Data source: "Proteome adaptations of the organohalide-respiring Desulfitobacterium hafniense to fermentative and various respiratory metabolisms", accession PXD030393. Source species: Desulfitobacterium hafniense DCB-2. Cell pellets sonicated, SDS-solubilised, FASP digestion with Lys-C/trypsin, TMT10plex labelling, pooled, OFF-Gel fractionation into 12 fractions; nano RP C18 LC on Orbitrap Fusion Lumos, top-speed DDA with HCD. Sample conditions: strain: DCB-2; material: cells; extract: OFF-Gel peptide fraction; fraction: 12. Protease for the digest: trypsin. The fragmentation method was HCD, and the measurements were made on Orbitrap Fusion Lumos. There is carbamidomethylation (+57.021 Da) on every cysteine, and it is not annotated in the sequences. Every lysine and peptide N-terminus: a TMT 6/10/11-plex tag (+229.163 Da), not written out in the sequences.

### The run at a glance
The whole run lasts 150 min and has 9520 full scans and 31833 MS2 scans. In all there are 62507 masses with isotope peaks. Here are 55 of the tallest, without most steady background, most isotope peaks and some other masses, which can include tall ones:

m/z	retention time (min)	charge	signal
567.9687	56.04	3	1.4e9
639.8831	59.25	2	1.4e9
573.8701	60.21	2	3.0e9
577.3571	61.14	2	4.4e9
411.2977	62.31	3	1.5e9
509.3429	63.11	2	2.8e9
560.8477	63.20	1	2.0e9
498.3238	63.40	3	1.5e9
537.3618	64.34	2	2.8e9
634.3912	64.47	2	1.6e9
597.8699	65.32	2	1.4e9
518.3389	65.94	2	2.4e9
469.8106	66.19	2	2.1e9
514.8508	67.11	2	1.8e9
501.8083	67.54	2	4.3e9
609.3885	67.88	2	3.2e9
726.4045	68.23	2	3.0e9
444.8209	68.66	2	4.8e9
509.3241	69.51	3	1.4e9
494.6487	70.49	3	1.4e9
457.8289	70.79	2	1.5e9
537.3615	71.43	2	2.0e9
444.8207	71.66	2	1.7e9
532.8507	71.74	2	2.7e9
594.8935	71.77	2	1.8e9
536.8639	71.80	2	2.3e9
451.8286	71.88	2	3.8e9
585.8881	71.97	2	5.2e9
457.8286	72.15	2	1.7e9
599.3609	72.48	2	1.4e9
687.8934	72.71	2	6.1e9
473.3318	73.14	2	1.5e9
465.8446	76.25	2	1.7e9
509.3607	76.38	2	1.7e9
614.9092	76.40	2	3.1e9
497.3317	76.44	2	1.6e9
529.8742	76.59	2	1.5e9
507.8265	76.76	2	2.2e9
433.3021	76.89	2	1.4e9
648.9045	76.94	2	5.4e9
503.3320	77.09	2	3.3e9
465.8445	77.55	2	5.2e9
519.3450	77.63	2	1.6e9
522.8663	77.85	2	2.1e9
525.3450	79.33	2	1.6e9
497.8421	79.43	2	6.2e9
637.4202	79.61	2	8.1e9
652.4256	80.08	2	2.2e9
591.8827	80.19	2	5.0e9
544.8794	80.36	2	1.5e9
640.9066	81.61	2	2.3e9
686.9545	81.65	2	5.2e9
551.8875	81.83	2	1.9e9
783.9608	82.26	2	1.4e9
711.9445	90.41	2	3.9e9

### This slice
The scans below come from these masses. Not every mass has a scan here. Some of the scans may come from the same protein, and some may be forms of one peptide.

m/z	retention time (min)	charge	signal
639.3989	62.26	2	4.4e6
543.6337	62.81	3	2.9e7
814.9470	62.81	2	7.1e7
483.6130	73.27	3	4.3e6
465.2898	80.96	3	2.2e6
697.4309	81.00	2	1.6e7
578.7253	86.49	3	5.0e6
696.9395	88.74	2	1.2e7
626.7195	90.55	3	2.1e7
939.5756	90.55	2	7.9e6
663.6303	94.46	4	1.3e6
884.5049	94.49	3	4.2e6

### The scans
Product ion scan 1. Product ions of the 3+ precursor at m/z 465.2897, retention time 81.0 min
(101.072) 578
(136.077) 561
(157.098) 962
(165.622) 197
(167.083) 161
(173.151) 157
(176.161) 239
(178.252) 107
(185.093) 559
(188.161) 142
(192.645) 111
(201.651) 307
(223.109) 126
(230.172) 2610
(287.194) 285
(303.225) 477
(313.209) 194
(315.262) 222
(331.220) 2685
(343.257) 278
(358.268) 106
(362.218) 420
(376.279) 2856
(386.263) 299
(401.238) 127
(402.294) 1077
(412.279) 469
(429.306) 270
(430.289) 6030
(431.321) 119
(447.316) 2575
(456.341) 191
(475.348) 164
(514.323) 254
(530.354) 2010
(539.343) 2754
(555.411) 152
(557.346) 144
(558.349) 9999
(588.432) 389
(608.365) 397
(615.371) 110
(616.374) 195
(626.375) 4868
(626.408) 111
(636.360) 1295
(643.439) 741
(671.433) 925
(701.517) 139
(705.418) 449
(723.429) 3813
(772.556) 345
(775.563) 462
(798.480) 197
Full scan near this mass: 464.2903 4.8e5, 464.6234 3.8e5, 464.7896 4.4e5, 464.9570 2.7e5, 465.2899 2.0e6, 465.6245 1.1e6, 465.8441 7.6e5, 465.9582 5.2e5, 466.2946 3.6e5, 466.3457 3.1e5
First choice: TVQIPSYK
Estimated confidence: secure
Also possible: none found
Source protein: DUF881 domain-containing protein (Dhaf_0148, B8FZD3)
Ion assignments:
- imm(Q), 101.07
- imm(Y), 136.08
- PS-28 internal, 157.10
- PS-18 internal, 167.08
- PS internal, 185.09
- intact tag, 230.17
- a1, 303.23
- b1, 331.22
- y1-18, 358.27
- y4^2, 362.22
- y1, 376.28
- a2, 402.29
- b2-18, 412.28
- b2, 430.29
- a3, 530.35
- y2, 539.34
- b3, 558.35
- y3-18, 608.37
- y3, 626.38
- a4, 643.44
- b4, 671.43
- y4-18, 705.42
- y4, 723.43

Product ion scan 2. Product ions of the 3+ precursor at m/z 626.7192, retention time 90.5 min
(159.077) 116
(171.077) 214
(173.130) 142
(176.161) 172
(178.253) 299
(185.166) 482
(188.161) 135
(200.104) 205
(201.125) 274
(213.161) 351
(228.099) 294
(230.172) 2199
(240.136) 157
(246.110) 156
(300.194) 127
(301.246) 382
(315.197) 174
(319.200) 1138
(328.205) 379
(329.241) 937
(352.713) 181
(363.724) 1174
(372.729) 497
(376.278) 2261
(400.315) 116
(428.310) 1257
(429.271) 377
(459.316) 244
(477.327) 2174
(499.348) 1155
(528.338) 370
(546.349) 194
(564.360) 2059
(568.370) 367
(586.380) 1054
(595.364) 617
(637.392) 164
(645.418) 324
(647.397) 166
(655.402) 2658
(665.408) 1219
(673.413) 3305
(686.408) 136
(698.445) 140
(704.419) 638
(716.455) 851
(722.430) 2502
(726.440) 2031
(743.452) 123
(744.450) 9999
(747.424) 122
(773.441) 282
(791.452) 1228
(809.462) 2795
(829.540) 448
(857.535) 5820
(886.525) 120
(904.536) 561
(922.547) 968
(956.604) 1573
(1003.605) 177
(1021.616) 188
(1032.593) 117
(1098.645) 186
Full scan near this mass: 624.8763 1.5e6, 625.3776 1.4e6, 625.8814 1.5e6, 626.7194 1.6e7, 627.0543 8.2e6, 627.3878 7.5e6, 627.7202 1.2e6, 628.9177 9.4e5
First choice: VVASSAIVLSGTSTK
Estimated confidence: secure
Also possible: none found
Source protein: DUF881 domain-containing protein (Dhaf_0148, B8FZD3)
Ion assignments:
- AS internal, 159.08
- LS-28 internal, 173.13
- IV-28 internal, 185.17
- LS internal, 201.13
- IV internal, 213.16
- ASS-18 internal, 228.10
- intact tag, 230.17
- ASS internal, 246.11
- VLS internal, 300.19
- a1, 301.25
- b1, 329.24
- y5-18^2, 352.71
- y1, 376.28
- a2, 400.32
- b2, 428.31
- y2-18, 459.32
- y2, 477.33
- b3, 499.35
- y3-18, 546.35
- y3, 564.36
- b4-18, 568.37
- b4, 586.38
- a5, 645.42
- y4-18, 647.40
- b5-18, 655.40
- y4, 665.41
- b5, 673.41
- y5-18, 704.42
- a6, 716.46
- y5, 722.43
- b6-18, 726.44
- b6, 744.45
- y6-18, 791.45
- y6, 809.46
- a7, 829.54
- b7, 857.54
- y7-18, 904.54
- y7, 922.55
- b8, 956.60
- y8-18, 1003.61
- y8, 1021.62

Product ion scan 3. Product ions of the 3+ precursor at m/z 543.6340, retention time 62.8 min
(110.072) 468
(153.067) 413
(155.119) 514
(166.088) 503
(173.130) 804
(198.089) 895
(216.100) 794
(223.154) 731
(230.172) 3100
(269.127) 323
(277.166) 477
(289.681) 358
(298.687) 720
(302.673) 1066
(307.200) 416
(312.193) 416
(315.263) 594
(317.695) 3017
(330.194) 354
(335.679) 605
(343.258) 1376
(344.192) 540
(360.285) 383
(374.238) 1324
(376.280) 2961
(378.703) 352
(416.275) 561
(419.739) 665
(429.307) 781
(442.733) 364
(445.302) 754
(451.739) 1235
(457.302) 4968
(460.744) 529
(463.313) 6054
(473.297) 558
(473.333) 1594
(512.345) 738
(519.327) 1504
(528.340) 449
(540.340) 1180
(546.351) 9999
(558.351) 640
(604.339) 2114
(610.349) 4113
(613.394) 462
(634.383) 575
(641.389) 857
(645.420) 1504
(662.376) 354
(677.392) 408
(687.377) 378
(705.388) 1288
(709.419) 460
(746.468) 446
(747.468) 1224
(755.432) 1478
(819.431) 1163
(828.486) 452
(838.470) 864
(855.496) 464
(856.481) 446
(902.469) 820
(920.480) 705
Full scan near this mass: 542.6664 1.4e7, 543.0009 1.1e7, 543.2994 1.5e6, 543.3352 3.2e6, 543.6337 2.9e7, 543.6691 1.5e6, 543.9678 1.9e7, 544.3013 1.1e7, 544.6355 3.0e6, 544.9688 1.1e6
First choice: LNM(ox)TNTVM(ox)SK
Estimated confidence: secure
Also possible: none found
Source protein: Glutamine--tRNA ligase (glnS, B8G0E0)
Ion assignments:
- y2-18^2, 223.15
- intact tag, 230.17
- a1, 315.26
- b1, 343.26
- y1, 376.28
- a2, 429.31
- y2-18, 445.30
- b2, 457.30
- y2, 463.31
- b3-64, 540.34
- y3-64, 546.35
- b3, 604.34
- y3, 610.35
- b4-64, 641.39
- y4-64, 645.42
- a4, 677.39
- b4-18, 687.38
- b4, 705.39
- y4, 709.42
- y5-64, 746.47
- b5-64, 755.43
- b5, 819.43
- b6-64, 856.48
- b6-18, 902.47
- b6, 920.48

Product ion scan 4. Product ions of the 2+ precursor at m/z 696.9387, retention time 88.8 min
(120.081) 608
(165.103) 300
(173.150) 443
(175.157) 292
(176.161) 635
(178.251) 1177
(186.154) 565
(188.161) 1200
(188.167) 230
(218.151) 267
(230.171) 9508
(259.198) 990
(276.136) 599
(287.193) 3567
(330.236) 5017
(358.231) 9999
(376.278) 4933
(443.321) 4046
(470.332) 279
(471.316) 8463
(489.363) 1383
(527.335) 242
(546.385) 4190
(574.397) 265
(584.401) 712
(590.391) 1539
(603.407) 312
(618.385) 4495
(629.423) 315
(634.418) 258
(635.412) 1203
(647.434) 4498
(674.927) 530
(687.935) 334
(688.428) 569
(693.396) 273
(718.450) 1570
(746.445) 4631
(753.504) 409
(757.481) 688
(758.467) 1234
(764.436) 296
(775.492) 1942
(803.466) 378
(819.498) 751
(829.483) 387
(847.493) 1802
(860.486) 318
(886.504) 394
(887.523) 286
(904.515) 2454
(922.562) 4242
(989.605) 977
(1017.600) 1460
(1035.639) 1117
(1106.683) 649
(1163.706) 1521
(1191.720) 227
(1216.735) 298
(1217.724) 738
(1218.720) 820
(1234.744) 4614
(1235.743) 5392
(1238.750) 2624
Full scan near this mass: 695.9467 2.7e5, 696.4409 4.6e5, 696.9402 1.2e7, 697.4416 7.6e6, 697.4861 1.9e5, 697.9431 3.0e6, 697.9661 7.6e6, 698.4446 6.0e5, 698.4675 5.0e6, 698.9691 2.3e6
First choice: GAIFQTGLK
Estimated confidence: secure
Also possible: none found
Source protein: CoA-substrate-specific enzyme activase (Dhaf_4398, B8FVK1)
Ion assignments:
- imm(F), 120.08
- intact tag, 230.17
- a1, 259.20
- FQ internal, 276.14
- b1, 287.19
- a2, 330.24
- b2, 358.23
- y1, 376.28
- a3, 443.32
- b3, 471.32
- y2, 489.36
- y3, 546.39
- a4, 590.39
- b4, 618.39
- y4-18, 629.42
- y4, 647.43
- parent-18^2, 687.94
- parent-17^2, 688.43
- a5, 718.45
- b5, 746.45
- y5-18, 757.48
- y5-17, 758.47
- y5, 775.49
- a6, 819.50
- b6-18, 829.48
- b6, 847.49
- b7-18, 886.50
- b7, 904.52
- y6, 922.56
- a8, 989.61
- b8, 1017.60
- y7, 1035.64
- y8, 1106.68

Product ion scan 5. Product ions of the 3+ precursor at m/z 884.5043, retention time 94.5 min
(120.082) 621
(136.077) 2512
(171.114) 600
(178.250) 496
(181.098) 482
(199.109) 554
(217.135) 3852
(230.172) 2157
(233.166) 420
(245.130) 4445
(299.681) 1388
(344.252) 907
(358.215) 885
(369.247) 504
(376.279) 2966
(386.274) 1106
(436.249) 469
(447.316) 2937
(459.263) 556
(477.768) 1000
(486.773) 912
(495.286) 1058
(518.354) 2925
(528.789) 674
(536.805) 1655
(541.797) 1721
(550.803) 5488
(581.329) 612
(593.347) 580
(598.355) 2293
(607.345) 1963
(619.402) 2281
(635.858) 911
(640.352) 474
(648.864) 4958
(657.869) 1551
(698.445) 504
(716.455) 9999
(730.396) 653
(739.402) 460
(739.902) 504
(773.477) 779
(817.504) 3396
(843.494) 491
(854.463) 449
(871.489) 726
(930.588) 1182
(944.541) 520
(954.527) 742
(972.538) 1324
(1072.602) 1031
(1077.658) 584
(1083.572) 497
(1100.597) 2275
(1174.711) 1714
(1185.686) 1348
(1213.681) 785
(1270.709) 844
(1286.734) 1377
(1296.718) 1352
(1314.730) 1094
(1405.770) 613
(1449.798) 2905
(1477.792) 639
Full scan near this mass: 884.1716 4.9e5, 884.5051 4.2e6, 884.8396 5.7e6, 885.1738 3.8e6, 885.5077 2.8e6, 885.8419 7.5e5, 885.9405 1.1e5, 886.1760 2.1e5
First choice: RPDTTATQLTYPFITPTAAK
Estimated confidence: secure
Also possible: none found
Source protein: CRISPR-associated protein Cas5 (Dhaf_3937, B8FSG3)
Ion assignments:
- imm(F), 120.08
- imm(Y), 136.08
- TP-28 internal, 171.11
- TP-18 internal, 181.10
- TP internal, 199.11
- PF-28 internal, 217.14
- intact tag, 230.17
- PF internal, 245.13
- b3^2, 299.68
- PFI internal, 358.22
- y1, 376.28
- b1, 386.27
- b6^2, 436.25
- y2, 447.32
- PFIT internal, 459.26
- b7-18^2, 477.77
- b7^2, 486.77
- y3, 518.35
- b8-18^2, 541.80
- b8^2, 550.80
- b3-17, 581.33
- b3, 598.36
- b9^2, 607.35
- y4, 619.40
- b10-18^2, 648.86
- b10^2, 657.87
- y5-18, 698.45
- y5, 716.46
- b11-18^2, 730.40
- b11^2, 739.40
- b11^2 isotope, 739.90
- y6, 817.50
- a6, 843.49
- b6-17, 854.46
- b6, 871.49
- y7, 930.59
- a7, 944.54
- b7-18, 954.53
- b7, 972.54
- a8, 1072.60
- y8, 1077.66
- b8-17, 1083.57
- b8, 1100.60
- y9, 1174.71
- a9, 1185.69
- b9, 1213.68
- a10, 1286.73
- b10-18, 1296.72
- b10, 1314.73
- a11, 1449.80
- b11, 1477.79

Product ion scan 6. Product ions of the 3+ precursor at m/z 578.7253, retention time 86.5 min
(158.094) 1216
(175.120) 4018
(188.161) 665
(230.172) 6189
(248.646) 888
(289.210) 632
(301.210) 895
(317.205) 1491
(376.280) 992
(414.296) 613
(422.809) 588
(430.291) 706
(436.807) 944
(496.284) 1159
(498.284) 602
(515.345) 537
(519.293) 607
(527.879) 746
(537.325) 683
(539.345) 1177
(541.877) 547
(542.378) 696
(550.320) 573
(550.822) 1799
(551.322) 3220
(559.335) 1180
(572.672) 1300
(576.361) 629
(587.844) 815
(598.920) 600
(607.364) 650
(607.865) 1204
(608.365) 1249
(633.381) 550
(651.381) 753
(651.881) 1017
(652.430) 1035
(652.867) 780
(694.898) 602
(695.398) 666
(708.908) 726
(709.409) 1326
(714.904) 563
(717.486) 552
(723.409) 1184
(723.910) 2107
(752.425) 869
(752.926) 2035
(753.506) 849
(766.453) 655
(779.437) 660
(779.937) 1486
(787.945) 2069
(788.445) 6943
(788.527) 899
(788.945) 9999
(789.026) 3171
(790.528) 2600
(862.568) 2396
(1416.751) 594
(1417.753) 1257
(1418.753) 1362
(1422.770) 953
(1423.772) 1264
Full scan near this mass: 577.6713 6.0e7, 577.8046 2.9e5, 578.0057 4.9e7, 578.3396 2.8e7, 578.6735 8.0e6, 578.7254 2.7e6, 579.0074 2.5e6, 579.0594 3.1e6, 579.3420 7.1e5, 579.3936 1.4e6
First choice: ALTKPILYK
Estimated confidence: probable
Also possible: none found
Source protein: CRISPR-associated protein Cas5 (Dhaf_3937, B8FSG3)
Ion assignments:
- intact tag, 230.17
- b1, 301.21
- y1, 376.28
- b2, 414.30
- b4^2, 436.81
- b3, 515.35
- y2, 539.35
- b6^2, 541.88
- b6^2 isotope, 542.38
- y3, 652.43
- y8^2, 717.49
- y5, 862.57

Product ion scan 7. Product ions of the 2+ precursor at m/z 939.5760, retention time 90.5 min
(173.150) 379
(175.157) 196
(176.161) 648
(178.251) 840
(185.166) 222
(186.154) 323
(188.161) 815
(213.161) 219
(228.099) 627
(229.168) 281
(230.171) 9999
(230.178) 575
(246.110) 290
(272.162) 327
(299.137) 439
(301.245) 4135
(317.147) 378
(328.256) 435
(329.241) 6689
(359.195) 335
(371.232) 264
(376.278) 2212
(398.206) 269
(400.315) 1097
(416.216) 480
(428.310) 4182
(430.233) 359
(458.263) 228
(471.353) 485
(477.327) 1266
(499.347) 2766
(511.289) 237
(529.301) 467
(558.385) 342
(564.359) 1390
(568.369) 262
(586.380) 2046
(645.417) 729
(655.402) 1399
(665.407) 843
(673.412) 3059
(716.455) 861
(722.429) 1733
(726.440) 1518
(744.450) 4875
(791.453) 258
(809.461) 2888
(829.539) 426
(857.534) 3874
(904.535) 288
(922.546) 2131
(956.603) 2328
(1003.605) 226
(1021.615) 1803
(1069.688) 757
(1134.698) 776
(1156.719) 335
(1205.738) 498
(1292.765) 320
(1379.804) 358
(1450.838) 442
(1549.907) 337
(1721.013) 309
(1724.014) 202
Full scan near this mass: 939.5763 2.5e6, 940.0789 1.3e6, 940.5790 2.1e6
The same neutral mass as scan 2, in a different charge state and at about the same time. Shared peaks include scan 2's y1, y2, y3, y4, y5, y6, y7 and y8.
First choice: VVASSAIVLSGTSTK
Estimated confidence: secure
Also possible: none found
Source protein: DUF881 domain-containing protein (Dhaf_0148, B8FZD3)
Ion assignments:
- IV-28 internal, 185.17
- IV internal, 213.16
- ASS-18 internal, 228.10
- intact tag, 230.17
- ASS internal, 246.11
- SAI internal, 272.16
- a1, 301.25
- ASSA internal, 317.15
- b1, 329.24
- SSAI internal, 359.20
- SAIV internal, 371.23
- y1, 376.28
- a2, 400.32
- b2, 428.31
- a3, 471.35
- y2, 477.33
- b3, 499.35
- a4, 558.39
- y3, 564.36
- b4-18, 568.37
- b4, 586.38
- a5, 645.42
- b5-18, 655.40
- y4, 665.41
- b5, 673.41
- a6, 716.46
- y5, 722.43
- b6-18, 726.44
- b6, 744.45
- y6-18, 791.45
- y6, 809.46
- a7, 829.54
- b7, 857.53
- y7-18, 904.54
- y7, 922.55
- b8, 956.60
- y8-18, 1003.61
- y8, 1021.62
- b9, 1069.69
- y9, 1134.70
- b10, 1156.72
- y10, 1205.74
- y11, 1292.77
- y12, 1379.80
- y13, 1450.84
- y14, 1549.91

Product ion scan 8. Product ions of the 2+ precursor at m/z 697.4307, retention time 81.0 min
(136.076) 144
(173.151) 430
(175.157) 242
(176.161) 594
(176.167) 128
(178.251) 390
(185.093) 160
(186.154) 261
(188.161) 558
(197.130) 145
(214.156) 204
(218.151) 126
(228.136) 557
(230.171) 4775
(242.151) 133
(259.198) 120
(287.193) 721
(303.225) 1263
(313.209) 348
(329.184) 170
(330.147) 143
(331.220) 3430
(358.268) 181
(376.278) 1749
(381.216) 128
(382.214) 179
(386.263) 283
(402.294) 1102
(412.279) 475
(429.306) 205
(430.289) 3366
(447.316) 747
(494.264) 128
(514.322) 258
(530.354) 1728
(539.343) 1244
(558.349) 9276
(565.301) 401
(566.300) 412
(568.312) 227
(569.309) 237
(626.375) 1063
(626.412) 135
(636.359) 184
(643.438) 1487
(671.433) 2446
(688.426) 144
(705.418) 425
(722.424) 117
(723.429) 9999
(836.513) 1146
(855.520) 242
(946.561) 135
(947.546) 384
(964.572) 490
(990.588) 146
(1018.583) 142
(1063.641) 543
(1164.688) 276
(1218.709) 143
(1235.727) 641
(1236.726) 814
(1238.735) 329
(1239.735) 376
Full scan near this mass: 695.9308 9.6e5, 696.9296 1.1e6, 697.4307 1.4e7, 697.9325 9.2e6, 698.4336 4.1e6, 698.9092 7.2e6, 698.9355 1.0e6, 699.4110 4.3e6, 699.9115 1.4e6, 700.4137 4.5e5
Same neutral mass as scan 1, in a different charge state and at about the same time. The peaks in common include scan 1's b1, b2, b3, b4, y1, y2, y3 and y4.
First choice: TVQIPSYK
Estimated confidence: secure
Also possible: none found
Source protein: DUF881 domain-containing protein (Dhaf_0148, B8FZD3)
Ion assignments:
- imm(Y), 136.08
- PS internal, 185.09
- QI-28 internal, 214.16
- VQ internal, 228.14
- intact tag, 230.17
- QI internal, 242.15
- a1, 303.23
- b1, 331.22
- y1-18, 358.27
- y1, 376.28
- a2, 402.29
- b2-18, 412.28
- b2, 430.29
- a3, 530.35
- y2, 539.34
- b3, 558.35
- y3, 626.38
- a4, 643.44
- b4, 671.43
- parent-18^2, 688.43
- y4-18, 705.42
- y4, 723.43
- y5, 836.51
- b6, 855.52
- y6-18, 946.56
- y6-17, 947.55
- y6, 964.57
- a7, 990.59
- b7, 1018.58
- y7, 1063.64

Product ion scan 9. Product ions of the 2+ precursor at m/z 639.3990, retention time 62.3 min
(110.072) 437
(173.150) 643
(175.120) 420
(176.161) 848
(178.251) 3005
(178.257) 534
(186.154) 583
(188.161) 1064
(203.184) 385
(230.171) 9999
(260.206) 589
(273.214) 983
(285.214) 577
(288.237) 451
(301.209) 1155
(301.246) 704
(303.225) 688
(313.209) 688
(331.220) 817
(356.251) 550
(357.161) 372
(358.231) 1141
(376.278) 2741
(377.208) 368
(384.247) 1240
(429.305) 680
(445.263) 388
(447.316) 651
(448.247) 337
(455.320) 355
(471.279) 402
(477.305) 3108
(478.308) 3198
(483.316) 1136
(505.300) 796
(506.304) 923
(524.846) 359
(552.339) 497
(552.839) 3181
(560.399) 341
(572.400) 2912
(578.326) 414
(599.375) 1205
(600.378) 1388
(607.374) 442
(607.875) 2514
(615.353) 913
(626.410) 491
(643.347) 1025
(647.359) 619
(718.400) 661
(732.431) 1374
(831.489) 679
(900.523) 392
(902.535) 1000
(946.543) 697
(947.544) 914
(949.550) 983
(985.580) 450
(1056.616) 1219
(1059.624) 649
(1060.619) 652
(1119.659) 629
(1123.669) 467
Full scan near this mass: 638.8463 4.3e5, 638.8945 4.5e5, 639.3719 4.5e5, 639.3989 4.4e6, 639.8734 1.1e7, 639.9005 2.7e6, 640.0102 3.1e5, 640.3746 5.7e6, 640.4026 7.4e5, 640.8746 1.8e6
First choice: TNTTALAK
Estimated confidence: probable
Also possible: none found
Source protein: ABC transporter related (Dhaf_3642, B8FQX2)
Ion assignments:
- intact tag, 230.17
- a1, 303.23
- b1, 331.22
- y5-17^2, 358.23
- y1, 376.28
- y2-18, 429.31
- b2, 445.26
- y2, 447.32
- y3, 560.40
- b4, 647.36
- b5, 718.40
- b6, 831.49

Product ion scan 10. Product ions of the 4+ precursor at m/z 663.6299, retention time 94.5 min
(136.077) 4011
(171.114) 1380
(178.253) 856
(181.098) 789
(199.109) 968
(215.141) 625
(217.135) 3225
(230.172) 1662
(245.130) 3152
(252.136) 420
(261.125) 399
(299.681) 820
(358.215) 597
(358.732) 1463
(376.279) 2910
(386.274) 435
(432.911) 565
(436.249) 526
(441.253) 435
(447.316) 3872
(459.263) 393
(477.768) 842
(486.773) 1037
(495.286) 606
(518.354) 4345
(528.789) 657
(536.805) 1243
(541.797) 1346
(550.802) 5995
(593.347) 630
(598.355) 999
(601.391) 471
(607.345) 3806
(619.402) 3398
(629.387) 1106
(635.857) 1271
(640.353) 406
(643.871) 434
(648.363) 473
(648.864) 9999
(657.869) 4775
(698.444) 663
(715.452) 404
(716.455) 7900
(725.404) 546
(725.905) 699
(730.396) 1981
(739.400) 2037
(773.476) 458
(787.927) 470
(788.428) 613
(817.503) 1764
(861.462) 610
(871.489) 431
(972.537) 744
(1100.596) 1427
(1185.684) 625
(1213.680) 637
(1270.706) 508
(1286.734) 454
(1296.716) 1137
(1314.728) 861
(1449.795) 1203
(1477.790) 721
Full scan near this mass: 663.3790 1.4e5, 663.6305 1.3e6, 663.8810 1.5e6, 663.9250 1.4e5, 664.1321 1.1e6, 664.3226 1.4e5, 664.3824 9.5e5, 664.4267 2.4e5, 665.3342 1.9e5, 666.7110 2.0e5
The same neutral mass as scan 5, in a different charge state and at about the same time. The peaks in common include scan 5's b11, b11^2, y1, y2, y3, y4, y5 and y6.
First choice: RPDTTATQLTYPFITPTAAK
Estimated confidence: secure
Also possible: none found
Source protein: CRISPR-associated protein Cas5 (Dhaf_3937, B8FSG3)
Ion assignments:
- imm(Y), 136.08
- TP-28 internal, 171.11
- TP-18 internal, 181.10
- TP internal, 199.11
- LT internal, 215.14
- PF-28 internal, 217.14
- intact tag, 230.17
- PF internal, 245.13
- YP internal, 261.13
- b3^2, 299.68
- PFI internal, 358.22
- y5^2, 358.73
- y1, 376.28
- b1, 386.27
- b6^2, 436.25
- y2, 447.32
- PFIT internal, 459.26
- b7-18^2, 477.77
- b7^2, 486.77
- y3, 518.35
- b8-18^2, 541.80
- b8^2, 550.80
- b3, 598.36
- y4-18, 601.39
- b9^2, 607.35
- y4, 619.40
- b10-18^2, 648.86
- b10^2, 657.87
- y5-18, 698.44
- y5, 716.46
- b11-18^2, 730.40
- b11^2, 739.40
- b12^2, 787.93
- b12^2 isotope, 788.43
- y6, 817.50
- b13^2, 861.46
- b6, 871.49
- b7, 972.54
- b8, 1100.60
- a9, 1185.68
- b9, 1213.68
- a10, 1286.73
- b10-18, 1296.72
- b10, 1314.73
- a11, 1449.80
- b11, 1477.79

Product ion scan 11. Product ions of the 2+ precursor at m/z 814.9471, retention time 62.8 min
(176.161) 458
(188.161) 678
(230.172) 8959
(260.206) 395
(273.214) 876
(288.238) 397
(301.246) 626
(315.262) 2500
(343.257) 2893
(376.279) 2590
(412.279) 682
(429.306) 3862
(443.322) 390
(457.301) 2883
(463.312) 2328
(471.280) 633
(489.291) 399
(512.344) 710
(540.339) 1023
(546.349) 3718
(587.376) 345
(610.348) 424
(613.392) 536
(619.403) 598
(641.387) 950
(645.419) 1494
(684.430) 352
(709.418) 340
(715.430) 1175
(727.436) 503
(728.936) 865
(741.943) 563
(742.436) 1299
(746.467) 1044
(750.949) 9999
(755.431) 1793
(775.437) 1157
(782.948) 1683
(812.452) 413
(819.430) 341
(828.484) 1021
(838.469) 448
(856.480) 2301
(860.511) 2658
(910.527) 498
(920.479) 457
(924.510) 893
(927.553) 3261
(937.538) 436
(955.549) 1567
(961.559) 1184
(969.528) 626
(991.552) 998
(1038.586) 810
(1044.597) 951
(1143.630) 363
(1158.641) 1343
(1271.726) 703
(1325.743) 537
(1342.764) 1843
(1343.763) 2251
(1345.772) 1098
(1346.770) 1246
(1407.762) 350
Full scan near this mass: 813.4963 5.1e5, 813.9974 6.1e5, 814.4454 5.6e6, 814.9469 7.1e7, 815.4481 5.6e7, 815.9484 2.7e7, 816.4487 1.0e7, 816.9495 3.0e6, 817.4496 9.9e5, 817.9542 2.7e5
Same neutral mass as scan 3, in a different charge state and at about the same time. The peaks in common include that scan's b1, b2, b5, b6, y1, y2, y3 and y4.
First choice: LNM(ox)TNTVM(ox)SK
Estimated confidence: secure
Also possible: none found
Source protein: Glutamine--tRNA ligase (glnS, B8G0E0)
Ion assignments:
- intact tag, 230.17
- a1, 315.26
- b1, 343.26
- y1, 376.28
- a2, 429.31
- b2, 457.30
- y2, 463.31
- b3-64, 540.34
- y3-64, 546.35
- y3, 610.35
- b4-64, 641.39
- y4-64, 645.42
- y4, 709.42
- y5-64, 746.47
- b5-64, 755.43
- parent-64^2, 782.95
- b5, 819.43
- b6-64, 856.48
- y6-64, 860.51
- b6, 920.48
- y6, 924.51
- b7-64, 955.55
- y7-64, 961.56

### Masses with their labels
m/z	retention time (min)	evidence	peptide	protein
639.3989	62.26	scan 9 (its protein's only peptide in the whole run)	TNTTALAK	ABC transporter related (B8FQX2) (rests on one peptide)
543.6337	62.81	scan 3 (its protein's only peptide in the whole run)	LNM(ox)TNTVM(ox)SK	glnS (rests on one peptide)
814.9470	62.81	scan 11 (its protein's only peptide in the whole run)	LNM(ox)TNTVM(ox)SK	glnS (rests on one peptide)
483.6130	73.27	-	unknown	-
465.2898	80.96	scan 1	TVQIPSYK	DUF881 domain-containing protein (B8FZD3)
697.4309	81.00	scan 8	TVQIPSYK	DUF881 domain-containing protein (B8FZD3)
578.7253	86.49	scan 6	ALTKPILYK	CRISPR-associated protein Cas5 (B8FSG3)
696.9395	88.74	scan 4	GAIFQTGLK	CoA-substrate-specific enzyme activase (B8FVK1)
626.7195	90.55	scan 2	VVASSAIVLSGTSTK	DUF881 domain-containing protein (B8FZD3)
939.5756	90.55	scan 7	VVASSAIVLSGTSTK	DUF881 domain-containing protein (B8FZD3)
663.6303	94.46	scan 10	RPDTTATQLTYPFITPTAAK	CRISPR-associated protein Cas5 (B8FSG3)
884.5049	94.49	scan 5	RPDTTATQLTYPFITPTAAK	CRISPR-associated protein Cas5 (B8FSG3)

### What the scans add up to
- Scans 1, 2, 7 and 8: 2 peptides of DUF881 domain-containing protein (Dhaf_0148, B8FZD3). These scans cover residues 148-162 and 213-220 of its 230 residues.
- Scans 5, 6 and 10: 2 peptides of CRISPR-associated protein Cas5 (Dhaf_3937, B8FSG3). These scans cover residues 17-36 and 127-135 of its 231 residues.